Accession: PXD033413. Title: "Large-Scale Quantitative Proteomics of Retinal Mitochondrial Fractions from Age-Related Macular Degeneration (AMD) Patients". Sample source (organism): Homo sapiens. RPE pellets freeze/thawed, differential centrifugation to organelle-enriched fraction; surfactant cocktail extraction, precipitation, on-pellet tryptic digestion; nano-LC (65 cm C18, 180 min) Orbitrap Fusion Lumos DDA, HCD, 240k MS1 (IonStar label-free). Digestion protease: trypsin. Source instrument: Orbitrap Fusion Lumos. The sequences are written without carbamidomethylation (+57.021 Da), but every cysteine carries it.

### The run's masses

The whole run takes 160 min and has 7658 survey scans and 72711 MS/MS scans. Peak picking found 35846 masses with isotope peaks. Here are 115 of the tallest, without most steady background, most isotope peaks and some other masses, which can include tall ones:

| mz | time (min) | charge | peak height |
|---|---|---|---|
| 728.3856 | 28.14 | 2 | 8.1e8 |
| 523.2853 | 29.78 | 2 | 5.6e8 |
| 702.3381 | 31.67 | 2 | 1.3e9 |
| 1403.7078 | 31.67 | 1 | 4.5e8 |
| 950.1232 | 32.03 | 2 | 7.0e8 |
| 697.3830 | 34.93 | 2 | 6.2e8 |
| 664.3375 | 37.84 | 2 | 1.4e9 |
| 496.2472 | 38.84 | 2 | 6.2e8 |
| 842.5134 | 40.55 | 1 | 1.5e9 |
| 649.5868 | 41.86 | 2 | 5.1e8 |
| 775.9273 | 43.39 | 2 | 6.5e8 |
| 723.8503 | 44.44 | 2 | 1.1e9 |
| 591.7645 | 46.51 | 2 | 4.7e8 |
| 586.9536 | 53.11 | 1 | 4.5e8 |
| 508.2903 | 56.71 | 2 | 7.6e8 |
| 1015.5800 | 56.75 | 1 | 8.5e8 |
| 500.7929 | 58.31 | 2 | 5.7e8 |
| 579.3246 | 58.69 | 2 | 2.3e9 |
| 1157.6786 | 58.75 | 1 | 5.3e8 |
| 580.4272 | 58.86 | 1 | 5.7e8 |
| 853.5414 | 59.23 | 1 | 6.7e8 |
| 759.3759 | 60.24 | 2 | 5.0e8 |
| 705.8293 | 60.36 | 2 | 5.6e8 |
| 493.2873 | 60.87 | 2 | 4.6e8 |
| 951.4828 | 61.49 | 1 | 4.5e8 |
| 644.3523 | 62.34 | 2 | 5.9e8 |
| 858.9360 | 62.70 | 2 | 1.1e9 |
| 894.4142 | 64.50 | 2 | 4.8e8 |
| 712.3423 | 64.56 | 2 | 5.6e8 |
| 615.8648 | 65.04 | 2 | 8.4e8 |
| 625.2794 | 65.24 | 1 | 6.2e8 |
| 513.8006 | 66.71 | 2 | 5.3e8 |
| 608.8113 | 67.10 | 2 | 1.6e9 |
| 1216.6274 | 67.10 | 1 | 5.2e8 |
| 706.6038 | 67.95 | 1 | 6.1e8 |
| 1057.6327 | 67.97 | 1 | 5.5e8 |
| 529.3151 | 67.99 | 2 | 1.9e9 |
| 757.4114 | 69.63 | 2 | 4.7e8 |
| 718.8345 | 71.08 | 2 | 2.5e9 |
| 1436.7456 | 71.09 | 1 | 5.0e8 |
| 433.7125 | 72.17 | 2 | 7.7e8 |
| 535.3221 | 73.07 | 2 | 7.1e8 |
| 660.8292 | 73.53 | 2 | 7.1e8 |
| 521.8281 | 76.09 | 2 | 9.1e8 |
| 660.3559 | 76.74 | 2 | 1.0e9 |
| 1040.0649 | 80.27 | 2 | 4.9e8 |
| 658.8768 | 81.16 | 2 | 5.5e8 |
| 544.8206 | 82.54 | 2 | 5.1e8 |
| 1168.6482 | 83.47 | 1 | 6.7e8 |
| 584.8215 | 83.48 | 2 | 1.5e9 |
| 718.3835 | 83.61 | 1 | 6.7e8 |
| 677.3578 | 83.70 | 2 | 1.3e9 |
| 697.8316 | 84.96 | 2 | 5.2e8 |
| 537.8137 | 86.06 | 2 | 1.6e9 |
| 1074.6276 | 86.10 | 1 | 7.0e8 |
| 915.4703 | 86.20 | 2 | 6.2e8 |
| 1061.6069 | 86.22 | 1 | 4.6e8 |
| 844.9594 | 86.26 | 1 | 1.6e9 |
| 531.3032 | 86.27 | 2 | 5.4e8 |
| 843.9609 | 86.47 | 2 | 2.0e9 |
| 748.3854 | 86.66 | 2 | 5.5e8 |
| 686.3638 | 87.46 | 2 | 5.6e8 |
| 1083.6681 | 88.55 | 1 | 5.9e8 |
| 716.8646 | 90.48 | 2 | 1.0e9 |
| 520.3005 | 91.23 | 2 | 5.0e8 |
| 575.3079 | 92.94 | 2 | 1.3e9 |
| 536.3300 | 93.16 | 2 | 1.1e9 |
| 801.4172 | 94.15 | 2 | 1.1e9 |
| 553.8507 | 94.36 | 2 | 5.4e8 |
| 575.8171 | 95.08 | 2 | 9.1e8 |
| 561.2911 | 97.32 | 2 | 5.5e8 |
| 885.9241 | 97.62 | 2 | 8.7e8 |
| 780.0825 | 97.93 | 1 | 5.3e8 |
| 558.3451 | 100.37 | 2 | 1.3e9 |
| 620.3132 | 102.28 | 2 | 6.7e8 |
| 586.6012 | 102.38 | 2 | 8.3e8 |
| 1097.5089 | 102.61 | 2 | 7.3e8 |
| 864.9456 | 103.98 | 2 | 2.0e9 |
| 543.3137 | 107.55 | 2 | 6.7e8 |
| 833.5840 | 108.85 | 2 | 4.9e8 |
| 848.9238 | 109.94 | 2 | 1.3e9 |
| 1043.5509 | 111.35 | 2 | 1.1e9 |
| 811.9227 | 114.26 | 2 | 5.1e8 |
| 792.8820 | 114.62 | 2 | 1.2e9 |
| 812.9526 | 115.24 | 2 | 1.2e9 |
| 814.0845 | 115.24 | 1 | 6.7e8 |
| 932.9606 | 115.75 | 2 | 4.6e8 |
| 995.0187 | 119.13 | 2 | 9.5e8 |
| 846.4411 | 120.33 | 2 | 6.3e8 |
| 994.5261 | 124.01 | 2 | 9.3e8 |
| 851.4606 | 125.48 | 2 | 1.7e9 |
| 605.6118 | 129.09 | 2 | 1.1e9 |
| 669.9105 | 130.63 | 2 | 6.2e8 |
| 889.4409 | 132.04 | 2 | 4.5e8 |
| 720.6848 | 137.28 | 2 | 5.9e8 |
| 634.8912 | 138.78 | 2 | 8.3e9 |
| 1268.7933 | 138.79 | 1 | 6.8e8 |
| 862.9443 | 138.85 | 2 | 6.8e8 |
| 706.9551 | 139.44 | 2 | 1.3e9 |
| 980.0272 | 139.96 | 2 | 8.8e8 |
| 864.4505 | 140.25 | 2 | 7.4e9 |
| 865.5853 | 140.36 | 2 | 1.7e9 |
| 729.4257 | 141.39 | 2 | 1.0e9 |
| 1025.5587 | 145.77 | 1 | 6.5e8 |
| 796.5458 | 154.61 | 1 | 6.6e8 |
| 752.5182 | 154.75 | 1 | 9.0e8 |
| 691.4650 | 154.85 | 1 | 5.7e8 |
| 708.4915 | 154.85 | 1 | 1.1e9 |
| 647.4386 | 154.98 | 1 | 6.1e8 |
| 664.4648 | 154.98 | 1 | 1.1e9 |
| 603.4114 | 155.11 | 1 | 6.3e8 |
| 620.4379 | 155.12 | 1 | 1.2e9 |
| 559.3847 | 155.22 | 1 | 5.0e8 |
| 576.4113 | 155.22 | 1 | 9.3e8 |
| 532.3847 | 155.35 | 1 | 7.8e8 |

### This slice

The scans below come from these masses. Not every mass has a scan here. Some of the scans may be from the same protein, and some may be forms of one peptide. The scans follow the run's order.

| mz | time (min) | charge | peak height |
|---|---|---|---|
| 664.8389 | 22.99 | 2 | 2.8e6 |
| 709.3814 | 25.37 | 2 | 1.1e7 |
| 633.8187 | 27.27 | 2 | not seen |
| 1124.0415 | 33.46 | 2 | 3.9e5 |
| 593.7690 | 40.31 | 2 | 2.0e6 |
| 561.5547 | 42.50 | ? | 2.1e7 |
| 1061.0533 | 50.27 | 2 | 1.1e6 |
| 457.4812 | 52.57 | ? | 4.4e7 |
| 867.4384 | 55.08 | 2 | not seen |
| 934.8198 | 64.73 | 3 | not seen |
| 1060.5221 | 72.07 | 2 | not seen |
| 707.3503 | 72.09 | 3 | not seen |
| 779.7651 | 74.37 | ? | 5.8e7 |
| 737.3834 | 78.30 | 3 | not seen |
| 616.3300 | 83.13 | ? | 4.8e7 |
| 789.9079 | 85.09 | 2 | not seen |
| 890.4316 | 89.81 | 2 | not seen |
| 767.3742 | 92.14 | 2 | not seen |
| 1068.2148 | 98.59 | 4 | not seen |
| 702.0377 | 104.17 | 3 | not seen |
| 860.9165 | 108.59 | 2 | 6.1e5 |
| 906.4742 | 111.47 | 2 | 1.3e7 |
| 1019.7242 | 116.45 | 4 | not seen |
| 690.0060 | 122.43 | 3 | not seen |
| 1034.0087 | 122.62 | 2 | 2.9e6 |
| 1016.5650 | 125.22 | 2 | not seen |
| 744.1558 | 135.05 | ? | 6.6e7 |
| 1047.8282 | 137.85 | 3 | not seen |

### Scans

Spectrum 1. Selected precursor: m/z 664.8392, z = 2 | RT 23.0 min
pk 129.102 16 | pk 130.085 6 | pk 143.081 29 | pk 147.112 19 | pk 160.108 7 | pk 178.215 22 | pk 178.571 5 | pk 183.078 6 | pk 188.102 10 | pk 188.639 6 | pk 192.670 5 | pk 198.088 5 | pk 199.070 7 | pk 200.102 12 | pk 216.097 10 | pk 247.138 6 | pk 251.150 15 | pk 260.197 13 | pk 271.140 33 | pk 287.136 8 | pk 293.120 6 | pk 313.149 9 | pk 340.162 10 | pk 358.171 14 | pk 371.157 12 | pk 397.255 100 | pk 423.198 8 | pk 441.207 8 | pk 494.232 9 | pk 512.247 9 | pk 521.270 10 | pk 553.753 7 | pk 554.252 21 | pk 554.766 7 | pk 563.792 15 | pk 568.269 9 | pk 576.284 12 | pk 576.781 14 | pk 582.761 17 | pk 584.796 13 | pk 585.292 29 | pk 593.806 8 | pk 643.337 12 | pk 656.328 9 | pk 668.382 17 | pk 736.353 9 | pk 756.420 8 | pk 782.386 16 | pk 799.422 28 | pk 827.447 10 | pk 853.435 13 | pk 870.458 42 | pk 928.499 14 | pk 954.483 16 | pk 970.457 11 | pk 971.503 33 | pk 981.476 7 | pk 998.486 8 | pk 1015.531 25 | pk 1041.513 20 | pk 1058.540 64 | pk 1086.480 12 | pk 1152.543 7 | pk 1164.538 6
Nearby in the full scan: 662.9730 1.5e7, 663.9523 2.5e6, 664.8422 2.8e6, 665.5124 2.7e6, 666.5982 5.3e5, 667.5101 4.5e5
Peaks accounted for: 147.112 (y(1)) | 260.197 (y(2)) | 397.255 (y(3)) | 668.382 (y(5)) | 799.422 (y(6)) | 870.458 (y(7)) | 971.503 (y(8)) | 1058.540 (y(9)) | 593.806 (y(10)++) | 143.081 (b(2)) | 271.140 (b(3)) | 358.171 (b(4)) | 129.102 (y(1)-H2O) | 130.085 (y(1)-NH3) | 853.435 (y(7)-NH3) | 954.483 (y(8)-NH3) | 1041.513 (y(9)-NH3) | 584.796 (y(10)-H2O++) | 585.292 (y(10)-NH3++) | 340.162 (b(4)-H2O) | 441.207 (b(5)-H2O) | 512.247 (b(6)-H2O) | 656.328 (p-NH3++) | 188.102 (int. QS-CO) | 198.088 (int. QS-H2O) | 200.102 (int. AQ) | 216.097 (int. QS) | 251.150 (int. HI) | 287.136 (int. AQS)
Proposed peptide: AAQSTAMNR[Deamidated]HIK
Match probability: 95%
Protein: Vesicle-fusing ATPase (NSF, P46459)

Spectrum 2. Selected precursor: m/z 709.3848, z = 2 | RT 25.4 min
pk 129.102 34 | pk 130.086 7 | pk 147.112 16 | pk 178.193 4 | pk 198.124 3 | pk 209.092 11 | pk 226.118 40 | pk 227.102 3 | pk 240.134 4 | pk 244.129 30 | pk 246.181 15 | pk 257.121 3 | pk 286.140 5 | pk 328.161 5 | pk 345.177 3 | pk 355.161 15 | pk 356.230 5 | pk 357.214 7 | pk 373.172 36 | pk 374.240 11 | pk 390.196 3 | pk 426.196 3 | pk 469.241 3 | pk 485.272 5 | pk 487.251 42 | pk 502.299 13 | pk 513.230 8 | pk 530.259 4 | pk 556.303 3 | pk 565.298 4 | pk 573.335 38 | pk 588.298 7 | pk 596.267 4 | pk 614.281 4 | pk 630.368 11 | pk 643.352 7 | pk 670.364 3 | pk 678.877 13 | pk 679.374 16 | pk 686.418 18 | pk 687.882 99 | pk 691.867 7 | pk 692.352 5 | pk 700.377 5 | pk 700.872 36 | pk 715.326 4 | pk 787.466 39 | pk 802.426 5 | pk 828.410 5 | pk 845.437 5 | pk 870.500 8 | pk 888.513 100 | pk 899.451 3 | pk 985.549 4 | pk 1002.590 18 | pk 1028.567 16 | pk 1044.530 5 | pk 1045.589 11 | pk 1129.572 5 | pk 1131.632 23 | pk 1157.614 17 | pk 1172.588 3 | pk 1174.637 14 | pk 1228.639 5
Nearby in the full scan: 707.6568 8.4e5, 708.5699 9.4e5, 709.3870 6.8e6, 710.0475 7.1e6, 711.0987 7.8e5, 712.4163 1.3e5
Peaks accounted for: 147.112 (y(1)) | 246.181 (y(2)) | 374.240 (y(3)) | 502.299 (y(4)) | 573.335 (y(5)) | 686.418 (y(6)) | 787.466 (y(7)) | 888.513 (y(8)) | 1045.589 (y(9)) | 1174.637 (y(10)) | 244.129 (b(2)) | 373.172 (b(3)) | 530.259 (b(4)) | 845.437 (b(7)) | 1044.530 (b(9)) | 1172.588 (b(10)) | 129.102 (y(1)-H2O) | 130.086 (y(1)-NH3) | 356.230 (y(3)-H2O) | 357.214 (y(3)-NH3) | 485.272 (y(4)-NH3) | 556.303 (y(5)-NH3) | 870.500 (y(8)-H2O) | 1028.567 (y(9)-NH3) | 1157.614 (y(10)-NH3) | 643.352 (y(11)-NH3++) | 226.118 (b(2)-H2O) | 227.102 (b(2)-NH3) | 355.161 (b(3)-H2O) | 513.230 (b(4)-NH3) | 614.281 (b(5)-NH3) | 715.326 (b(6)-NH3) | 828.410 (b(7)-NH3) | 899.451 (b(8)-NH3) | 345.177 (a(3)) | 700.377 (p-H2O++) | 700.872 (p-NH3++) | 328.161 (int. AQQ)
Proposed peptide: DKER[Deamidated]TTIAQQVK
Match probability: 90%
Protein: Vesicle-fusing ATPase (NSF, P46459)

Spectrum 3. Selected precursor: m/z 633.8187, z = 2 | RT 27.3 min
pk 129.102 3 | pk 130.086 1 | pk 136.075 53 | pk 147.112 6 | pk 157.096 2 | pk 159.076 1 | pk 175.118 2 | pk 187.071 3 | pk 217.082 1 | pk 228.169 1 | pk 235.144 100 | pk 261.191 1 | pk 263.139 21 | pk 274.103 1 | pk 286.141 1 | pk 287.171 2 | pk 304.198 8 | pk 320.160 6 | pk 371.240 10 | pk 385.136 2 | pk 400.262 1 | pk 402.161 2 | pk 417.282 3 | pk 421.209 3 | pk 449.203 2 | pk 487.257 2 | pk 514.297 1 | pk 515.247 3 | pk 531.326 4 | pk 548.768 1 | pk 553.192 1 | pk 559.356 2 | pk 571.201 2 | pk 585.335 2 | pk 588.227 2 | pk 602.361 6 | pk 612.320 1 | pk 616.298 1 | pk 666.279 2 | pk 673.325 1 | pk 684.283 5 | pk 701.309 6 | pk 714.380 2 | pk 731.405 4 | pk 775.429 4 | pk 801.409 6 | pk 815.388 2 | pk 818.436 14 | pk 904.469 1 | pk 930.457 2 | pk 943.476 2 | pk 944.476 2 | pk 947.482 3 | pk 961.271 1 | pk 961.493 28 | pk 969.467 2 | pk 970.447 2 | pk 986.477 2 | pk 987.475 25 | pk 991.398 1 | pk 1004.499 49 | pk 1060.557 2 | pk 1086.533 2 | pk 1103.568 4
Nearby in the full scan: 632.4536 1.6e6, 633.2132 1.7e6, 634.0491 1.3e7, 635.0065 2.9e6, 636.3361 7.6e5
Peaks accounted for: 147.112 (y(1)) | 304.198 (y(2)) | 417.282 (y(3)) | 531.326 (y(4)) | 602.361 (y(5)) | 731.405 (y(6)) | 818.436 (y(7)) | 947.482 (y(8)) | 1004.499 (y(9)) | 1103.568 (y(10)) | 263.139 (b(2)) | 320.160 (b(3)) | 449.203 (b(4)) | 129.102 (y(1)-H2O) | 130.086 (y(1)-NH3) | 287.171 (y(2)-NH3) | 514.297 (y(4)-NH3) | 585.335 (y(5)-NH3) | 714.380 (y(6)-NH3) | 801.409 (y(7)-NH3) | 930.457 (y(8)-NH3) | 987.475 (y(9)-NH3) | 1086.533 (y(10)-NH3) | 235.144 (a(2)) | 421.209 (a(4)) | 157.096 (int. VG) | 159.076 (int. GE-CO) | 187.071 (int. GE) | 217.082 (int. ES) | 274.103 (int. GES) | 286.141 (int. VGE) | 402.161 (int. SEAN) | 136.075 (imm(Y))
Proposed peptide: YVGESEANIR[Deamidated]K
Match probability: 90%
Protein: Vesicle-fusing ATPase (NSF, P46459)

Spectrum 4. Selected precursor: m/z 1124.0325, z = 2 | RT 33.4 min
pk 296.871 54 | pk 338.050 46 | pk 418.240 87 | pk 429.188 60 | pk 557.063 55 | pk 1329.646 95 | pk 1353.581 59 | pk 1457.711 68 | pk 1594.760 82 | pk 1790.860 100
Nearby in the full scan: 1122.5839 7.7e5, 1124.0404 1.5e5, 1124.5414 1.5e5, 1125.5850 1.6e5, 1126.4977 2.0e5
Peaks accounted for: 418.240 (y(4)) | 1329.646 (y(12)) | 1457.711 (y(13)) | 1594.760 (y(14)) | 1790.860 (y(16)) | 429.188 (int. HQY)
Proposed peptide: MTSHPVHQYYLTGAQDGSVR
Match probability: 90%
Protein: DmX-like protein 2 (DMXL2, Q8TDJ6)

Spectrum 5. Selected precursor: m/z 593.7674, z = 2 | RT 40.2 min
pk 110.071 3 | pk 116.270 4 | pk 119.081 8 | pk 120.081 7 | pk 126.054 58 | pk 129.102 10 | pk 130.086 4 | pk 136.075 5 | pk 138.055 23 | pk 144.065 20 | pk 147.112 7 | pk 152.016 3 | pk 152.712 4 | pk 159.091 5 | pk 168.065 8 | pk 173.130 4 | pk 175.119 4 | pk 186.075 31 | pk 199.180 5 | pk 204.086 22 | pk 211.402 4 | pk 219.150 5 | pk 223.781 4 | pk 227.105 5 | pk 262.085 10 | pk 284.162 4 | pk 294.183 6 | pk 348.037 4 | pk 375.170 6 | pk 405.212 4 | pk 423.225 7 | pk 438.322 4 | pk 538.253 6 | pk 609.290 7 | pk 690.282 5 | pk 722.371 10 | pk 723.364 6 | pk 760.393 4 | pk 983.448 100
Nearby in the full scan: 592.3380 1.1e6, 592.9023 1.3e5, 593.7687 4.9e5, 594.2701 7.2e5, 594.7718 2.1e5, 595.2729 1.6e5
Peaks accounted for: 147.112 (y(1)) | 294.183 (y(2)) | 423.225 (y(3)) | 538.253 (y(4)) | 609.290 (y(5)) | 722.371 (y(6)) | 262.085 (b(2)) | 375.170 (b(3)) | 690.282 (b(6)) | 129.102 (y(1)-H2O) | 130.086 (y(1)-NH3) | 405.212 (y(3)-H2O) | 138.055 (HexNAc fragment oxonium) | 144.065 (HexNAc fragment oxonium) | 168.065 (HexNAc-2H2O oxonium) | 186.075 (HexNAc-H2O oxonium) | 204.086 (HexNAc oxonium) | 983.448 (Y0) | 120.081 (imm(F))
Proposed peptide: T[Glycan:O-HexNAc1]CLADEFK
Match probability: 90%
Protein: Low-density lipoprotein receptor-related protein 2 (LRP2, P98164)

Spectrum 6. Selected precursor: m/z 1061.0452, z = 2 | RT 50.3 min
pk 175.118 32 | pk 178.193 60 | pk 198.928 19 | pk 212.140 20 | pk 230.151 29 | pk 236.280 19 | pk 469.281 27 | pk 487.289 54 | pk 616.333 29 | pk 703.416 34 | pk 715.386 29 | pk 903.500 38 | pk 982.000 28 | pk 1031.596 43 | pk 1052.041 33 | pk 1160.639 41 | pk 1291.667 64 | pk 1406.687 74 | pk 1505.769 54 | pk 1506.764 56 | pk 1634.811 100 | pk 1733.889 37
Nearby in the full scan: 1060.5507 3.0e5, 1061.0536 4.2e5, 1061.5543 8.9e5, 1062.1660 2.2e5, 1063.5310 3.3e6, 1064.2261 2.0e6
Peaks accounted for: 175.118 (y(1)) | 703.416 (y(6)) | 903.500 (y(8)) | 1031.596 (y(9)) | 1160.639 (y(10)) | 1291.667 (y(11)) | 1406.687 (y(12)) | 1505.769 (y(13)) | 1634.811 (y(14)) | 1733.889 (y(15)) | 982.000 (y(17)++) | 487.289 (b(5)) | 616.333 (b(6)) | 715.386 (b(7)) | 469.281 (b(5)-H2O) | 1052.041 (p-H2O++) | 212.140 (int. TK-H2O) | 230.151 (int. TK) | 1506.764 (y(13) isotope)
Proposed peptide: ASTKVEVDMEKAESLQVTR
Match probability: 99%
Protein: Vesicle-fusing ATPase (NSF, P46459)

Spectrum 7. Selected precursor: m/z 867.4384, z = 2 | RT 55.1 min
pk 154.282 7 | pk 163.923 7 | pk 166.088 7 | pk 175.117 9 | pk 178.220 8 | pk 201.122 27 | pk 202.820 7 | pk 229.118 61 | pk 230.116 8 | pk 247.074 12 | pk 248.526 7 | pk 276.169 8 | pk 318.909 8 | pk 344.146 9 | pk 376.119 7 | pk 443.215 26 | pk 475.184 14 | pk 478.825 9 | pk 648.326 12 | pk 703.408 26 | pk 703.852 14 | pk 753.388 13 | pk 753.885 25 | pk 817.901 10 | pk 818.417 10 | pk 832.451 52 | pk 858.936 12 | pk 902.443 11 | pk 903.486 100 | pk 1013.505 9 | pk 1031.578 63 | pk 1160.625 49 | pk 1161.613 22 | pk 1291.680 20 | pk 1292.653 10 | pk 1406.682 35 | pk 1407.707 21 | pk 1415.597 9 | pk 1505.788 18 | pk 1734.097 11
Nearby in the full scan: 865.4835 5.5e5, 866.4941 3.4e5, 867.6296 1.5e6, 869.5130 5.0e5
Against scan 6, this peptide measures about 387.21 Da lighter. The peaks in common include that scan's y(1), y(6), y(8), y(9), y(10), y(11), y(12) and y(13). Shifted by that mass: that scan's b(6) to 229.118 (b(2) here).
Peaks accounted for: 175.117 (y(1)) | 276.169 (y(2)) | 703.408 (y(6)) | 832.451 (y(7)) | 903.486 (y(8)) | 1031.578 (y(9)) | 1160.625 (y(10)) | 1291.680 (y(11)) | 1406.682 (y(12)) | 703.852 (y(12)++) | 1505.788 (y(13)) | 753.388 (y(13)++) | 817.901 (y(14)++) | 229.118 (b(2)) | 443.215 (b(4)) | 902.443 (b(8)) | 201.122 (a(2)) | 858.936 (p-NH3++) | 247.074 (int. DM) | 344.146 (int. EVD) | 376.119 (int. DME) | 475.184 (int. EVDM)
Proposed peptide: VEVDMEKAESLQVTR
Match probability: 99%
Protein: Vesicle-fusing ATPase (NSF, P46459)

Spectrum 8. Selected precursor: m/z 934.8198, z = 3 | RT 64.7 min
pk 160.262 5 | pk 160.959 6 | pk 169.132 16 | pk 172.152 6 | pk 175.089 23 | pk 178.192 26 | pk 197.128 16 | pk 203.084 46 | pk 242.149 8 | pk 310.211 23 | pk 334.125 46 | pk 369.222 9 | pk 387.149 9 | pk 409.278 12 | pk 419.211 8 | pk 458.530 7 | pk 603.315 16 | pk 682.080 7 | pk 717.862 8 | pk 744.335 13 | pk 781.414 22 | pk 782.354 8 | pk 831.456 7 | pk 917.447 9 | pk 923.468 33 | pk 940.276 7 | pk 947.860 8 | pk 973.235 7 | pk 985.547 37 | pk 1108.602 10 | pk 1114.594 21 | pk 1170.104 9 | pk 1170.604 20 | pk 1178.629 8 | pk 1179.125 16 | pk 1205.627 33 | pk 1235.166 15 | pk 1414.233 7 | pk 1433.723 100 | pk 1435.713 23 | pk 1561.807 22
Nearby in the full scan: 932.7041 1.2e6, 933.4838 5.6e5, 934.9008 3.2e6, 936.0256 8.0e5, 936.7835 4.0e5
Peaks accounted for: 369.222 (y(3)) | 923.468 (y(8)) | 1205.627 (y(11)) | 603.315 (y(11)++) | 1433.723 (y(13)) | 1561.807 (y(14)) | 781.414 (y(14)++) | 985.547 (y(18)++) | 1114.594 (y(20)++) | 1178.629 (y(21)++) | 1235.166 (y(22)++) | 203.084 (b(2)) | 334.125 (b(3)) | 1170.104 (y(21)-NH3++) | 175.089 (a(2)) | 169.132 (int. PV-CO) | 197.128 (int. PV) | 242.149 (int. LQ) | 310.211 (int. PVI) | 387.149 (int. QEE) | 409.278 (int. PVIV) | 1170.604 (y(21)-NH3++ isotope) | 1179.125 (y(21)++ isotope)
Proposed peptide: MAMLQEEPVIVKPMPGKPNTQNPPR
Match probability: 90%
Protein: Transport and Golgi organization protein 1 homolog (MIA3, Q5JRA6)

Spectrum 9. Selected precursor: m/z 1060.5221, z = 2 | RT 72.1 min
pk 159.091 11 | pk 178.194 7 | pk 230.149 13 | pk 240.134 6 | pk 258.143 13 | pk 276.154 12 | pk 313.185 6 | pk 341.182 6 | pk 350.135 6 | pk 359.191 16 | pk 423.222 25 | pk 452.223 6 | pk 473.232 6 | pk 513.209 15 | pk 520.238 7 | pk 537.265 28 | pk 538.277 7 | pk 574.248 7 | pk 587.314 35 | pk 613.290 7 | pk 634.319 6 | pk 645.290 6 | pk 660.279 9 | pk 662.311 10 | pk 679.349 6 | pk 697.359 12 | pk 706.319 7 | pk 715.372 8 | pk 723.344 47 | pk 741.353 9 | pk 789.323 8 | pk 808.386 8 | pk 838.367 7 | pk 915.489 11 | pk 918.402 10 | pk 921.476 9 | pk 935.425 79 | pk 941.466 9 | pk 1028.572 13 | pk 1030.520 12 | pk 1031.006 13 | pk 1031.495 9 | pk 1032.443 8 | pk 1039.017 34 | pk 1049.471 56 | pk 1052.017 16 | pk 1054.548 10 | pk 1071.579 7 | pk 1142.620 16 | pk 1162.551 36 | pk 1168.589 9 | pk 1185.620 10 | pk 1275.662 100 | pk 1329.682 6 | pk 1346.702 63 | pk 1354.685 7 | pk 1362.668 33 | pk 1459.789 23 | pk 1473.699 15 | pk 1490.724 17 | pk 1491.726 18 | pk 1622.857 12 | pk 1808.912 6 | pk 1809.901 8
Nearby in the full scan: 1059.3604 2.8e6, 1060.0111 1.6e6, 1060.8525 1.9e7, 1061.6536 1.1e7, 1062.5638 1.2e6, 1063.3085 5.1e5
Peaks accounted for: 276.154 (y(2)) | 423.222 (y(3)) | 537.265 (y(4)) | 723.344 (y(5)) | 838.367 (y(6)) | 935.425 (y(7)) | 1049.471 (y(8)) | 1162.551 (y(9)) | 1362.668 (y(11)) | 1490.724 (y(12)) | 230.149 (b(2)) | 359.191 (b(3)) | 473.232 (b(4)) | 1071.579 (b(9)) | 1185.620 (b(10)) | 258.143 (y(2)-H2O) | 520.238 (y(4)-NH3) | 706.319 (y(5)-NH3) | 918.402 (y(7)-NH3) | 1032.443 (y(8)-NH3) | 1473.699 (y(12)-NH3) | 341.182 (b(3)-H2O) | 613.290 (b(5)-NH3) | 741.353 (b(6)-NH3) | 941.466 (b(8)-NH3) | 1054.548 (b(9)-NH3) | 1168.589 (b(10)-NH3) | 1052.017 (p-NH3++) | 513.209 (int. NPDW) | 660.279 (int. PDWNF) | 789.323 (int. PDWNFE) | 159.091 (imm(W)) | 1491.726 (y(12) isotope)
Proposed peptide: TKENR[Deamidated]QSIINPDWNFEK
Match probability: 90%
Protein: Vesicle-fusing ATPase (NSF, P46459)

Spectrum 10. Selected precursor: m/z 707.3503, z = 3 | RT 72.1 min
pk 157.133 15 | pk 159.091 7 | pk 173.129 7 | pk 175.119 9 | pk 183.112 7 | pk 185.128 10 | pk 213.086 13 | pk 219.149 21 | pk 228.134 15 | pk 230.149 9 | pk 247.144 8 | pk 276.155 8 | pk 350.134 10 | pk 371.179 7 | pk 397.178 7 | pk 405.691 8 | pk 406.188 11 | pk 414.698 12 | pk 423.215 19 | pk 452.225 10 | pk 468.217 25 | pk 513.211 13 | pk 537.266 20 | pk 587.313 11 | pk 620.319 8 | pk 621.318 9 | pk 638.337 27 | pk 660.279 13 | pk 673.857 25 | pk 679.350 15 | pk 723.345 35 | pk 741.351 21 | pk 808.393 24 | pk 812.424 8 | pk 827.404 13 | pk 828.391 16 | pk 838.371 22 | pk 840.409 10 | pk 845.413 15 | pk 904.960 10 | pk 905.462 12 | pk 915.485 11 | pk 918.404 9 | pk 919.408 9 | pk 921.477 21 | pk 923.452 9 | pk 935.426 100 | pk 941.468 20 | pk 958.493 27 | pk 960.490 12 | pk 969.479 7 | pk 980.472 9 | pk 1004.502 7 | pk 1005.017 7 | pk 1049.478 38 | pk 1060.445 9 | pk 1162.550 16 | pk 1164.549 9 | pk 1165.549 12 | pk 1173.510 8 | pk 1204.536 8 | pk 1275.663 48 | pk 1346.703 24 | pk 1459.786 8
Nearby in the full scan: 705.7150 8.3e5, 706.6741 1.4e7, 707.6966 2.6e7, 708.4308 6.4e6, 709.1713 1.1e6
Same neutral mass as scan 9, at another charge and at about the same time. Shared peaks include scan 9's b(2), y(2), y(4), y(5), y(6), y(7), y(8) and y(9).
Peaks accounted for: 276.155 (y(2)) | 537.266 (y(4)) | 723.345 (y(5)) | 838.371 (y(6)) | 935.426 (y(7)) | 468.217 (y(7)++) | 1049.478 (y(8)) | 1162.550 (y(9)) | 230.149 (b(2)) | 845.413 (b(7)) | 958.493 (b(8)) | 918.404 (y(7)-NH3) | 741.351 (b(6)-NH3) | 371.179 (b(6)-NH3++) | 827.404 (b(7)-H2O) | 828.391 (b(7)-NH3) | 414.698 (b(7)-NH3++) | 941.468 (b(8)-NH3) | 840.409 (b(14)-H2O++) | 213.086 (int. PD) | 228.134 (int. IN) | 513.211 (int. NPDW) | 660.279 (int. PDWNF) | 159.091 (imm(W)) | 919.408 (y(7)-NH3 isotope)
Proposed peptide: TKENR[Deamidated]QSIINPDWNFEK
Match probability: 95%
Protein: Vesicle-fusing ATPase (NSF, P46459)

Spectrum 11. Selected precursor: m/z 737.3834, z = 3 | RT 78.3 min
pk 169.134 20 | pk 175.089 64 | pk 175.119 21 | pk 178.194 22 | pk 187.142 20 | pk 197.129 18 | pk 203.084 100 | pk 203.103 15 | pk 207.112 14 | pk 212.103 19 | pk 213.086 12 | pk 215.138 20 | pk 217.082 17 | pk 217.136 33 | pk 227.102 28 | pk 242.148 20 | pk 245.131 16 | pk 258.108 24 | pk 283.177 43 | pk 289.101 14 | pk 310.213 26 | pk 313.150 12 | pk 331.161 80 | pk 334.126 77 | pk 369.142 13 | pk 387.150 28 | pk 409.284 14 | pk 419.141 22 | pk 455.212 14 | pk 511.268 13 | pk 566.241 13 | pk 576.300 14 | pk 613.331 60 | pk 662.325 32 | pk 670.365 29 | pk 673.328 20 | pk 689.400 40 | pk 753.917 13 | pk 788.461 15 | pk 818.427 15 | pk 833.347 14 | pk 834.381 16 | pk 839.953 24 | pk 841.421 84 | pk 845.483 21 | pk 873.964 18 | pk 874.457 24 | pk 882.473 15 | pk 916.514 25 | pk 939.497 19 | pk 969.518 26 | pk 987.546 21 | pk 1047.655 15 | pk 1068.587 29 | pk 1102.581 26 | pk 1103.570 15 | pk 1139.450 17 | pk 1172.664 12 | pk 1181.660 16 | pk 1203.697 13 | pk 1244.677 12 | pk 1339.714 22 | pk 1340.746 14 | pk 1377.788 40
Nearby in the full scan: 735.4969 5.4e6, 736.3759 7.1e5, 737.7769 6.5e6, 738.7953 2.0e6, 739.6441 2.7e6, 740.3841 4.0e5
Relative to scan 8, this peptide measures about 592.31 Da lighter. The peaks in common include scan 8's b(2) and b(3). Shifted by that mass, divided by the ion's charge: that scan's y(8) to 331.161 (y(3) here), y(11) to 613.331 (y(6) here), y(13) to 841.421 (y(8) here), y(14) to 969.518 (y(9) here), y(18)++ to 689.400 (y(13)++ here).
Peaks accounted for: 331.161 (y(3)) | 613.331 (y(6)) | 841.421 (y(8)) | 969.518 (y(9)) | 1068.587 (y(10)) | 1181.660 (y(11)) | 1377.788 (y(13)) | 689.400 (y(13)++) | 753.917 (y(14)++) | 818.427 (y(15)++) | 882.473 (y(16)++) | 203.084 (b(2)) | 334.126 (b(3)) | 833.347 (b(7)) | 217.082 (y(2)-NH3) | 313.150 (y(3)-H2O) | 873.964 (y(16)-NH3++) | 175.089 (a(2)) | 169.134 (int. PV-CO) | 197.129 (int. PV) | 212.103 (int. PN) | 217.136 (int. ML-CO) | 227.102 (int. EP) | 242.148 (int. LQ) | 245.131 (int. ML) | 258.108 (int. QE) | 283.177 (int. PGK) | 310.213 (int. PVI) | 369.142 (int. QEE-H2O) | 387.150 (int. QEE) | 455.212 (int. EEPV) | 511.268 (int. PMPGK)
Proposed peptide: MAMLQEEPVIVKPMPGKPNT
Match probability: 99%
Protein: Transport and Golgi organization protein 1 homolog (MIA3, Q5JRA6)

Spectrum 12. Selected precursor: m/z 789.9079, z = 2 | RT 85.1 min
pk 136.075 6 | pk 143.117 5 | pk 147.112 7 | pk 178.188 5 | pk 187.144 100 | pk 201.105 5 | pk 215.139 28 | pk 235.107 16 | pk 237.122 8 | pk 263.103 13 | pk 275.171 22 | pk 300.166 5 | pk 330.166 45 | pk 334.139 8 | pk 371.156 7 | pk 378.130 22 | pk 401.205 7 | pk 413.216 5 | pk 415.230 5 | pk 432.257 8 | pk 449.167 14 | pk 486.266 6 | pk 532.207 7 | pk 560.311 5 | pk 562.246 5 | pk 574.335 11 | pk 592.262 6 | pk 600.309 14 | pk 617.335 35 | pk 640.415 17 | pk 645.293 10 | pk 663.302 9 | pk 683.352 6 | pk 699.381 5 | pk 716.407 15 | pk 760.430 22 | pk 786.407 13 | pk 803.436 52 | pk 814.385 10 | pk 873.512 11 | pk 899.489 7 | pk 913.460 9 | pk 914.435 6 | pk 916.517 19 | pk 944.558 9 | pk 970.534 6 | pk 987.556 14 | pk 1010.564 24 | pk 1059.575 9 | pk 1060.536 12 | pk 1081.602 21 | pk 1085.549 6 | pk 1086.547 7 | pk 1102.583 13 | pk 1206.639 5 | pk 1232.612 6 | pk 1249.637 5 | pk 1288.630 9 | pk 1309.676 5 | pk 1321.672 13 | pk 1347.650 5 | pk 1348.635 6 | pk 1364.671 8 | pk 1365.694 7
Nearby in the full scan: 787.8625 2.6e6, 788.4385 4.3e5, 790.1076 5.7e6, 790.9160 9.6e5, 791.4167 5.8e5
Peaks accounted for: 147.112 (y(1)) | 275.171 (y(3)) | 432.257 (y(4)) | 560.311 (y(5)) | 617.335 (y(6)) | 716.407 (y(7)) | 803.436 (y(8)) | 916.517 (y(9)) | 987.556 (y(10)) | 1102.583 (y(11)) | 1249.637 (y(12)) | 1364.671 (y(13)) | 215.139 (b(2)) | 330.166 (b(3)) | 592.262 (b(5)) | 663.302 (b(6)) | 415.230 (y(4)-NH3) | 600.309 (y(6)-NH3) | 699.381 (y(7)-NH3) | 786.407 (y(8)-NH3) | 899.489 (y(9)-NH3) | 970.534 (y(10)-NH3) | 1085.549 (y(11)-NH3) | 1232.612 (y(12)-NH3) | 1347.650 (y(13)-NH3) | 645.293 (b(6)-H2O) | 187.144 (a(2)) | 235.107 (int. DF-CO) | 263.103 (int. DF) | 334.139 (int. FDA) | 378.130 (int. DFD) | 449.167 (int. DFDA) | 1086.547 (y(11)-NH3 isotope)
Proposed peptide: TLDFDALSVGQR[Deamidated]GAK
Match probability: 90%
Protein: Isoform LCRMP-4 of Dihydropyrimidinase-related protein 3 (DPYSL3, Q14195-2)

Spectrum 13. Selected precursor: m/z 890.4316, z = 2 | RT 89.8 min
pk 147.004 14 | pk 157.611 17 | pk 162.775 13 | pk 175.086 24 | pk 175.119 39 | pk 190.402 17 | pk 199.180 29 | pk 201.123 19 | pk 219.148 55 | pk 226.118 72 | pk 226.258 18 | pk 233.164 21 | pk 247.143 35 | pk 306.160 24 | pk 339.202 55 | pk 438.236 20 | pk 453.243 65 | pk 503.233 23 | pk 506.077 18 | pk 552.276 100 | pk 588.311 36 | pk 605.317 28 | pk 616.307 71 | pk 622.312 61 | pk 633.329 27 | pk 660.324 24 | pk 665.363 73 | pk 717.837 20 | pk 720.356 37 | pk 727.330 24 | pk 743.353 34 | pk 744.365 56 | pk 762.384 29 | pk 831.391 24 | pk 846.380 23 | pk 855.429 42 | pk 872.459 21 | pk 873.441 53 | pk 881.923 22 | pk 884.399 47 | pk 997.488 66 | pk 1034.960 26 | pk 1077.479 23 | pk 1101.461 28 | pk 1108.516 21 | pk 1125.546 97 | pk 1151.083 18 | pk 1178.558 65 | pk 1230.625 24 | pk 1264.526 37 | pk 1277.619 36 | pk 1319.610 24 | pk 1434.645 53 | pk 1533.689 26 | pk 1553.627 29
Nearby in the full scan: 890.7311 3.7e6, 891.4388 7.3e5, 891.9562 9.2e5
Peaks accounted for: 175.119 (y(1)) | 622.312 (y(4)) | 884.399 (y(6)) | 997.488 (y(7)) | 1125.546 (y(8)) | 1319.610 (y(10)) | 660.324 (y(10)++) | 1434.645 (y(11)) | 717.837 (y(11)++) | 247.143 (b(2)) | 1108.516 (y(8)-NH3) | 219.148 (a(2)) | 881.923 (p-NH3++)
Proposed peptide: VFVDGHQLFDFYHR
Match probability: 99%
Protein: Galectin-related protein (LGALSL, Q3ZCW2)

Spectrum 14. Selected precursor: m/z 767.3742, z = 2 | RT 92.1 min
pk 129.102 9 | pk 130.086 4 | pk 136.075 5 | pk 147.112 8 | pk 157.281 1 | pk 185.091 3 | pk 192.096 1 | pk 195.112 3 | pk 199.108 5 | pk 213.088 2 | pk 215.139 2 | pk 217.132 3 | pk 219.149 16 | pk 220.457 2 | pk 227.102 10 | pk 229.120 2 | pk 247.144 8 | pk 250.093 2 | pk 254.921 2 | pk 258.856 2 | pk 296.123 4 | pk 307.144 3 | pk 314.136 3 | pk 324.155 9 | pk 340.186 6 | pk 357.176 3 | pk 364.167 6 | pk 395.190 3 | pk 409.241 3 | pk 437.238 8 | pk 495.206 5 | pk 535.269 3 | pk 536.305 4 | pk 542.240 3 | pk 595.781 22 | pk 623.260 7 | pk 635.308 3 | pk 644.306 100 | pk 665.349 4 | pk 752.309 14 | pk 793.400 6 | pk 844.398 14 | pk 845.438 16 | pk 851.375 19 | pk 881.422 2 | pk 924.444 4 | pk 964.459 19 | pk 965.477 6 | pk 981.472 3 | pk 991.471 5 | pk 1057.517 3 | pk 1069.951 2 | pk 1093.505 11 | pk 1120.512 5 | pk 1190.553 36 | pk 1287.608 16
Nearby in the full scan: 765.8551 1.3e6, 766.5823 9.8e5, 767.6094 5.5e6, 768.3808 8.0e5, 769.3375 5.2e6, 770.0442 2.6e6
Peaks accounted for: 147.112 (y(1)) | 307.144 (y(2)) | 364.167 (y(3)) | 495.206 (y(4)) | 623.260 (y(5)) | 752.309 (y(6)) | 851.375 (y(7)) | 964.459 (y(8)) | 1093.505 (y(9)) | 1190.553 (y(10)) | 595.781 (y(10)++) | 1287.608 (y(11)) | 644.306 (y(11)++) | 247.144 (b(2)) | 129.102 (y(1)-H2O) | 130.086 (y(1)-NH3) | 635.308 (y(11)-H2O++) | 219.149 (a(2)) | 195.112 (int. PP) | 199.108 (int. PE-CO) | 227.102 (int. PE) | 229.120 (int. VE) | 324.155 (int. PPE) | 340.186 (int. PEI) | 357.176 (int. VEQ) | 437.238 (int. PPEI) | 536.305 (int. PPEIV) | 665.349 (int. PPEIVE)
Proposed peptide: VFPPEIVEQMGCK
Match probability: 99%
Protein: Vesicle-fusing ATPase (NSF, P46459)

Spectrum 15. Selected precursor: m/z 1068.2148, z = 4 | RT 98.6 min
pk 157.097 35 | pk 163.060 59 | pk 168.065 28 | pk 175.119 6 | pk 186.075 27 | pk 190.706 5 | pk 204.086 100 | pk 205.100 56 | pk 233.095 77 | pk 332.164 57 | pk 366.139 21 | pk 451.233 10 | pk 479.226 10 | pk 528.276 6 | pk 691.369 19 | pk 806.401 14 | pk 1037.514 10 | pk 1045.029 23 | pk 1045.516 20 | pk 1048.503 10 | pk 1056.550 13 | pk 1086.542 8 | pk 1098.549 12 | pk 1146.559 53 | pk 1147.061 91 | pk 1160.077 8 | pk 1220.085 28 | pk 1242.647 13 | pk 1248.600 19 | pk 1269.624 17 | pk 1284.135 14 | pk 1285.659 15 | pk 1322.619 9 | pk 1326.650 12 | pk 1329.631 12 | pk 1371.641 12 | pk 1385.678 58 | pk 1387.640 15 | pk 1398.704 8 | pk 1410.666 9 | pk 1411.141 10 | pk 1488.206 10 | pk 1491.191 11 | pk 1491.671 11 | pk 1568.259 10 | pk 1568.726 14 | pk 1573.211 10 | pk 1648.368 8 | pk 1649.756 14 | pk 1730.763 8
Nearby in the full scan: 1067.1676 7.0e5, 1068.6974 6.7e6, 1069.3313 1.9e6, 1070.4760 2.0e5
Peaks accounted for: 175.119 (y(1)) | 691.369 (y(6)) | 1056.550 (y(9)) | 1242.647 (y(11)) | 1045.029 (y(18)++) | 233.095 (b(2)) | 332.164 (b(3)) | 479.226 (b(4)) | 806.401 (b(7)) | 451.233 (y(8)-H2O++) | 205.100 (a(2)) | 168.065 (HexNAc-2H2O oxonium) | 186.075 (HexNAc-H2O oxonium) | 204.086 (HexNAc oxonium) | 366.139 (HexHexNAc oxonium) | 1284.135 (Y0++) | 1385.678 (Y1++) | 1568.259 (Y3++)
Proposed peptide: TMVFPVMYLN[Glycan:HexNAc2Hex8]ESVHIDKETASR
Match probability: 90%
Protein: Lysosome membrane protein 2 (SCARB2, Q14108)

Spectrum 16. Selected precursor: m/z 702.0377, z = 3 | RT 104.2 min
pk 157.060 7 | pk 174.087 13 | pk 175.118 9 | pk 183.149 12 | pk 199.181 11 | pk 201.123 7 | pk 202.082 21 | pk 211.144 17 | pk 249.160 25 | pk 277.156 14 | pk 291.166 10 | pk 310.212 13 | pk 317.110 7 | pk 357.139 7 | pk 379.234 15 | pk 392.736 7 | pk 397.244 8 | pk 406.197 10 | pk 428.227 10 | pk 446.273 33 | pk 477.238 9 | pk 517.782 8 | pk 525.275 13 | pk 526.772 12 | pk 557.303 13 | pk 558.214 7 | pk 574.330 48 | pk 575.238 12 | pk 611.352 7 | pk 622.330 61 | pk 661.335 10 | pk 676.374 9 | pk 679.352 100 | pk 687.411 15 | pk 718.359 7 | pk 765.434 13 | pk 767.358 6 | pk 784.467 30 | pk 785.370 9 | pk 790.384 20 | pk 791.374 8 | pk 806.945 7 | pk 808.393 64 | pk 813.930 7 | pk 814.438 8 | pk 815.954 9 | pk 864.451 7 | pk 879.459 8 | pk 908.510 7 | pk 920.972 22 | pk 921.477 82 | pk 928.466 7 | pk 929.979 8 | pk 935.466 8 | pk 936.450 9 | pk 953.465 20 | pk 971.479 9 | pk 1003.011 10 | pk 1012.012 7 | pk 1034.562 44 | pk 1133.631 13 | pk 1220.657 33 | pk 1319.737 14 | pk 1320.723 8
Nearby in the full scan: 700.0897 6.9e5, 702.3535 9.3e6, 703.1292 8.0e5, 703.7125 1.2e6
Peaks accounted for: 291.166 (y(3)) | 428.227 (y(4)) | 525.275 (y(5)) | 622.330 (y(6)) | 679.352 (y(7)) | 808.393 (y(8)) | 921.477 (y(9)) | 1034.562 (y(10)) | 517.782 (y(10)++) | 1133.631 (y(11)) | 1220.657 (y(12)) | 1319.737 (y(13)) | 765.434 (y(15)++) | 815.954 (y(16)++) | 202.082 (b(2)) | 317.110 (b(3)) | 575.238 (b(5)) | 785.370 (b(7)) | 971.479 (b(9)) | 661.335 (y(7)-H2O) | 790.384 (y(8)-H2O) | 791.374 (y(8)-NH3) | 806.945 (y(16)-H2O++) | 558.214 (b(5)-NH3) | 767.358 (b(7)-H2O) | 953.465 (b(9)-H2O) | 477.238 (b(9)-H2O++) | 526.772 (b(10)-H2O++) | 174.087 (a(2)) | 183.149 (int. PL-CO) | 211.144 (int. PL) | 310.212 (int. PLV) | 397.244 (int. PLVS)
Proposed peptide: NSDR[Deamidated]TPLVSVLLEGPPHSGK
Match probability: 90%
Protein: Vesicle-fusing ATPase (NSF, P46459)

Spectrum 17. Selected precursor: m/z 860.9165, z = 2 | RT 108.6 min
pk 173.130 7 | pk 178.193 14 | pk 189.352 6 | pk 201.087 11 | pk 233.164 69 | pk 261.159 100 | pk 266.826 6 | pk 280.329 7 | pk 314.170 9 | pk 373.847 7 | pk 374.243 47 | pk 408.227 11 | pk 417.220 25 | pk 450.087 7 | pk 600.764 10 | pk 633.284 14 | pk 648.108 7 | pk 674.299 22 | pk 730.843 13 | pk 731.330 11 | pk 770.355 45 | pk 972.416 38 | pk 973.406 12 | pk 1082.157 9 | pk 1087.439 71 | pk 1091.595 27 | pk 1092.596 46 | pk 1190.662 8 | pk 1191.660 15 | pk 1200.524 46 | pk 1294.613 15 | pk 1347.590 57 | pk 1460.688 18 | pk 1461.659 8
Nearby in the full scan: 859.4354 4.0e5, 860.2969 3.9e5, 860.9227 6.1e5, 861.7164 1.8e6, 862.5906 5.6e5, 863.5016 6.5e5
Peaks accounted for: 417.220 (y(3)) | 770.355 (y(6)) | 972.416 (y(8)) | 1087.439 (y(9)) | 1200.524 (y(10)) | 600.764 (y(10)++) | 1347.590 (y(11)) | 674.299 (y(11)++) | 1460.688 (y(12)) | 730.843 (y(12)++) | 261.159 (b(2)) | 374.243 (b(3)) | 233.164 (a(2)) | 408.227 (int. FIF)
Proposed peptide: LFIFIDSDHTDNQR
Match probability: 99%
Protein: Protein disulfide-isomerase (P4HB, P07237)

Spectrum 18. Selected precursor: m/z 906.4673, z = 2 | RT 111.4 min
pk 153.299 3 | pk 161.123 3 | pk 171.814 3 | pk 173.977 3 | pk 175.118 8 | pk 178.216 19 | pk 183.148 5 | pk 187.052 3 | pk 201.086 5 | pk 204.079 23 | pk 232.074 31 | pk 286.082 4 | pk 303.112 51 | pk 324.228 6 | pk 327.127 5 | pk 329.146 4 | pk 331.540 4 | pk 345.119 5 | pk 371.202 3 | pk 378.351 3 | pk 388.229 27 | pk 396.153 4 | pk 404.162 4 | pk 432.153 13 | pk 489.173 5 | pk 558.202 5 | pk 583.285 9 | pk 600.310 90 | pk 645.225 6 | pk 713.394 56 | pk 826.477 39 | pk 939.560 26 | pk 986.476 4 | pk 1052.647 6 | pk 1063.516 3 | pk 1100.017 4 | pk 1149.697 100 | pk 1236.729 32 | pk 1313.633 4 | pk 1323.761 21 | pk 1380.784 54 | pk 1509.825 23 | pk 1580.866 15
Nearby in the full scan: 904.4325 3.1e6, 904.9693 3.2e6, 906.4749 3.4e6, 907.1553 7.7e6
Peaks accounted for: 175.118 (y(1)) | 388.229 (y(3)) | 600.310 (y(5)) | 713.394 (y(6)) | 826.477 (y(7)) | 939.560 (y(8)) | 1052.647 (y(9)) | 1149.697 (y(10)) | 1236.729 (y(11)) | 1323.761 (y(12)) | 1380.784 (y(13)) | 1509.825 (y(14)) | 1580.866 (y(15)) | 232.074 (b(2)) | 303.112 (b(3)) | 432.153 (b(4)) | 489.173 (b(5)) | 371.202 (y(3)-NH3) | 583.285 (y(5)-NH3) | 558.202 (b(6)-H2O) | 645.225 (b(7)-H2O) | 204.079 (a(2)) | 404.162 (a(4)) | 201.086 (int. AE) | 324.228 (int. PLL) | 327.127 (int. PDN) | 329.146 (int. DNV)
Proposed peptide: CAAEGSSPLLLLPDNVR
Match probability: 99%
Protein: Low-density lipoprotein receptor-related protein 2 (LRP2, P98164)

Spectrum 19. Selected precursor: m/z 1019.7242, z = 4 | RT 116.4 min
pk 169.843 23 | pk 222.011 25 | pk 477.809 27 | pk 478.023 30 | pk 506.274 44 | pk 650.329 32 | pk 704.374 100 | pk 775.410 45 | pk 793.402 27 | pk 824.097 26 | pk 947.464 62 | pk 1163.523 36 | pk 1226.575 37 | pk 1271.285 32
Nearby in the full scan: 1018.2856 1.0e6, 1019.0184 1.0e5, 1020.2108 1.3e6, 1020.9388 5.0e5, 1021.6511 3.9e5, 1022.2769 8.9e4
Peaks accounted for: 506.274 (y(4)) | 704.374 (y(6)) | 775.410 (y(7)) | 947.464 (y(9)) | 1163.523 (y(11)) | 650.329 (b(6)) | 1226.575 (b(24)-NH3++)
Proposed peptide: LSHSPQPPSLGDPVEHLSETSADSLEAMSEGDAPTPFSR
Match probability: 60%
Protein: Sickle tail protein homolog (KIAA1217, Q5T5P2), if the peptide is right

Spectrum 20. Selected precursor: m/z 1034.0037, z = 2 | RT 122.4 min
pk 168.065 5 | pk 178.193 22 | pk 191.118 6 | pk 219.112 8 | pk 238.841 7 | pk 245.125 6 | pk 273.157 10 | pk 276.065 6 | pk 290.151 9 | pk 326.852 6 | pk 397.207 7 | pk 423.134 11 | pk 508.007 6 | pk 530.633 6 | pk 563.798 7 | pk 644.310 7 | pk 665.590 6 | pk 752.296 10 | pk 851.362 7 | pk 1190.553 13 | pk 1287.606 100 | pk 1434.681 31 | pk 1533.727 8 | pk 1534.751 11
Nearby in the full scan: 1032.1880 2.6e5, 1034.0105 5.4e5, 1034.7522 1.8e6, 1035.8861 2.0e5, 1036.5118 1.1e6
Peaks accounted for: 752.296 (y(6)) | 851.362 (y(7)) | 1190.553 (y(10)) | 1287.606 (y(11)) | 644.310 (y(11)++) | 1434.681 (y(12)) | 1533.727 (y(13)) | 219.112 (b(2)) | 290.151 (b(3)) | 191.118 (a(2))
Proposed peptide: AFASRVFPPEIVEQMGCK picked at isotope +1
Match probability: 90%
Protein: Vesicle-fusing ATPase (NSF, P46459)

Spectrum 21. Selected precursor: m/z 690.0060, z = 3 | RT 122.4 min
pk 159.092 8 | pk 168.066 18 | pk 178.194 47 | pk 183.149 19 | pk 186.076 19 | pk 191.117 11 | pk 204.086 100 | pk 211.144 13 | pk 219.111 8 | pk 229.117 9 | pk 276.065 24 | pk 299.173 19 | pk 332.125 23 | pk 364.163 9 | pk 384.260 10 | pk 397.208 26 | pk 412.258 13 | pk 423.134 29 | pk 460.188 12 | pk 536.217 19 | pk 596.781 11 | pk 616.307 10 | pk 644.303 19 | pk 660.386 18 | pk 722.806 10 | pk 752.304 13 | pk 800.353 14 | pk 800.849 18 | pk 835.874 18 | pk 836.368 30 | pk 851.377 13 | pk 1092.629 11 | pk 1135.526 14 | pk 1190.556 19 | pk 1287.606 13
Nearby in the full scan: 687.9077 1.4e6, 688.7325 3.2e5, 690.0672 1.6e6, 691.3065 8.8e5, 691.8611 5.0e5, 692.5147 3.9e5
Peaks accounted for: 364.163 (y(3)) | 752.304 (y(6)) | 851.377 (y(7)) | 1190.556 (y(10)) | 1287.606 (y(11)) | 644.303 (y(11)++) | 219.111 (b(2)) | 191.117 (a(2))
Proposed peptide: AFASRVFPPEIVEQMGCK picked at isotope +2
Match probability: 80%
Protein: Vesicle-fusing ATPase (NSF, P46459), if the peptide is right

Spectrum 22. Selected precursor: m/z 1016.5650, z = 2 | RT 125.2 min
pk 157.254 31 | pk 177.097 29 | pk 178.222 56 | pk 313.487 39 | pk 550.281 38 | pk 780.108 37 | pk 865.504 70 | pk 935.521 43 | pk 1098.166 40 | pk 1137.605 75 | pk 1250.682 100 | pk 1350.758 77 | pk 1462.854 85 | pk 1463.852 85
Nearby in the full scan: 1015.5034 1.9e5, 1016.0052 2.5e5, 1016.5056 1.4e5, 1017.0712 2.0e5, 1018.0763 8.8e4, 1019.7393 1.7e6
Peaks accounted for: 550.281 (y(4)) | 935.521 (y(8)) | 1137.605 (y(10)) | 1250.682 (y(11)) | 1462.854 (y(13)) | 865.504 (y(16)++) | 1463.852 (y(13) isotope)
Proposed peptide: GASSPGILVLTTGLSKPFMR
Match probability: 90%
Protein: Rho guanine nucleotide exchange factor 7 (ARHGEF7, Q14155)

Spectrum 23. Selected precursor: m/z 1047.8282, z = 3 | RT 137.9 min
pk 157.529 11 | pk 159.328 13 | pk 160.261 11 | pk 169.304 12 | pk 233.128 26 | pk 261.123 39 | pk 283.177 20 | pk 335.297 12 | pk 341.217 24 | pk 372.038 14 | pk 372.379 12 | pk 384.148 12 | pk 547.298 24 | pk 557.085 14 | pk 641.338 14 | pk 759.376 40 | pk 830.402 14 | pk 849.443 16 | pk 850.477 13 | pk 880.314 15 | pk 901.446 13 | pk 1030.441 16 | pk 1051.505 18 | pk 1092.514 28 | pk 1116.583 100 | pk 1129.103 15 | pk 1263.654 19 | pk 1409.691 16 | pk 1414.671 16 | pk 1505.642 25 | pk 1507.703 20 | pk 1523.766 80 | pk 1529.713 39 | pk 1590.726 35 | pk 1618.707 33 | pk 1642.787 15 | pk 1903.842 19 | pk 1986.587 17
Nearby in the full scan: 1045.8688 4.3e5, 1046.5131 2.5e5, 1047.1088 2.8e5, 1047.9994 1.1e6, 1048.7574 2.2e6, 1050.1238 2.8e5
Peaks accounted for: 547.298 (y(4)) | 759.376 (y(6)) | 1116.583 (y(9)) | 1263.654 (y(10)) | 1523.766 (y(12)) | 1505.642 (b(14)) | 1618.707 (b(15)) | 1409.691 (y(11)-NH3) | 1590.726 (a(15))
Proposed peptide: NSCISGERGEEQSAIPYFPFIPDQPFR
Match probability: 60%
Protein: Galectin-related protein (LGALSL, Q3ZCW2), if the peptide is right

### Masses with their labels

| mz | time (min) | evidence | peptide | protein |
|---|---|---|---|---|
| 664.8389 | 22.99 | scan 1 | AAQSTAMNR[Deamidated]HIK | NSF |
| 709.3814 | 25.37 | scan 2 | DKER[Deamidated]TTIAQQVK | NSF |
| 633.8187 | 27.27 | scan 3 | YVGESEANIR[Deamidated]K | NSF |
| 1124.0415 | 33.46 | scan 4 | MTSHPVHQYYLTGAQDGSVR | DMXL2 |
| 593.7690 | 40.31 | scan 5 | T[Glycan:O-HexNAc1]CLADEFK | LRP2 |
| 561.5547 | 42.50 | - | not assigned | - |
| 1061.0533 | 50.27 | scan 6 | ASTKVEVDMEKAESLQVTR | NSF |
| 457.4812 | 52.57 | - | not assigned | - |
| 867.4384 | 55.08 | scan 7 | VEVDMEKAESLQVTR | NSF |
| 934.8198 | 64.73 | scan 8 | MAMLQEEPVIVKPMPGKPNTQNPPR | MIA3 |
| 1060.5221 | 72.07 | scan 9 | TKENR[Deamidated]QSIINPDWNFEK | NSF |
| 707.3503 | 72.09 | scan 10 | TKENR[Deamidated]QSIINPDWNFEK | NSF |
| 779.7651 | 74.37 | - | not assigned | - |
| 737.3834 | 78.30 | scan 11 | MAMLQEEPVIVKPMPGKPNT | MIA3 |
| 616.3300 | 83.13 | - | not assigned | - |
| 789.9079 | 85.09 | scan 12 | TLDFDALSVGQR[Deamidated]GAK | DPYSL3 |
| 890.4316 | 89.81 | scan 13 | VFVDGHQLFDFYHR | LGALSL |
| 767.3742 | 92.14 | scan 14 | VFPPEIVEQMGCK | NSF |
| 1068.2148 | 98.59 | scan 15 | TMVFPVMYLN[Glycan:HexNAc2Hex8]ESVHIDKETASR | SCARB2 |
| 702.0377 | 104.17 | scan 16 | NSDR[Deamidated]TPLVSVLLEGPPHSGK | NSF |
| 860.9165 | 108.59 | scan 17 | LFIFIDSDHTDNQR | P4HB |
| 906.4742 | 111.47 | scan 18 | CAAEGSSPLLLLPDNVR | LRP2 |
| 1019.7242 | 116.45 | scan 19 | LSHSPQPPSLGDPVEHLSETSADSLEAMSEGDAPTPFSR (uncertain) | KIAA1217, if the peptide is right |
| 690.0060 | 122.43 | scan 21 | AFASRVFPPEIVEQMGCK picked at isotope +2 (uncertain) | NSF, if the peptide is right |
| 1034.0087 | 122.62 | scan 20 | AFASRVFPPEIVEQMGCK picked at isotope +1 | NSF |
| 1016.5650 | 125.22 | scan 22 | GASSPGILVLTTGLSKPFMR | ARHGEF7 |
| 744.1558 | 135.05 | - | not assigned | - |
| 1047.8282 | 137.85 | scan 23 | NSCISGERGEEQSAIPYFPFIPDQPFR (uncertain) | LGALSL, if the peptide is right |

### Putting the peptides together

- Scans 1, 2, 3, 6, 7, 9, 10, 14, 16 and 20: 9 peptides of Vesicle-fusing ATPase (NSF, P46459). These scans cover residues 201-217, 234-251, 294-304, 447-477, 530-549 and 688-699 of its 744 residues. Scan 21 may belong here too.
- Scans 5 and 18: 2 peptides of Low-density lipoprotein receptor-related protein 2 (LRP2, P98164). These scans cover residues 2905-2912 and 4047-4063 of its 4655 residues.
- Scans 8 and 11: 2 peptides of Transport and Golgi organization protein 1 homolog (MIA3, Q5JRA6). These scans cover residues 1633-1657 of its 1907 residues.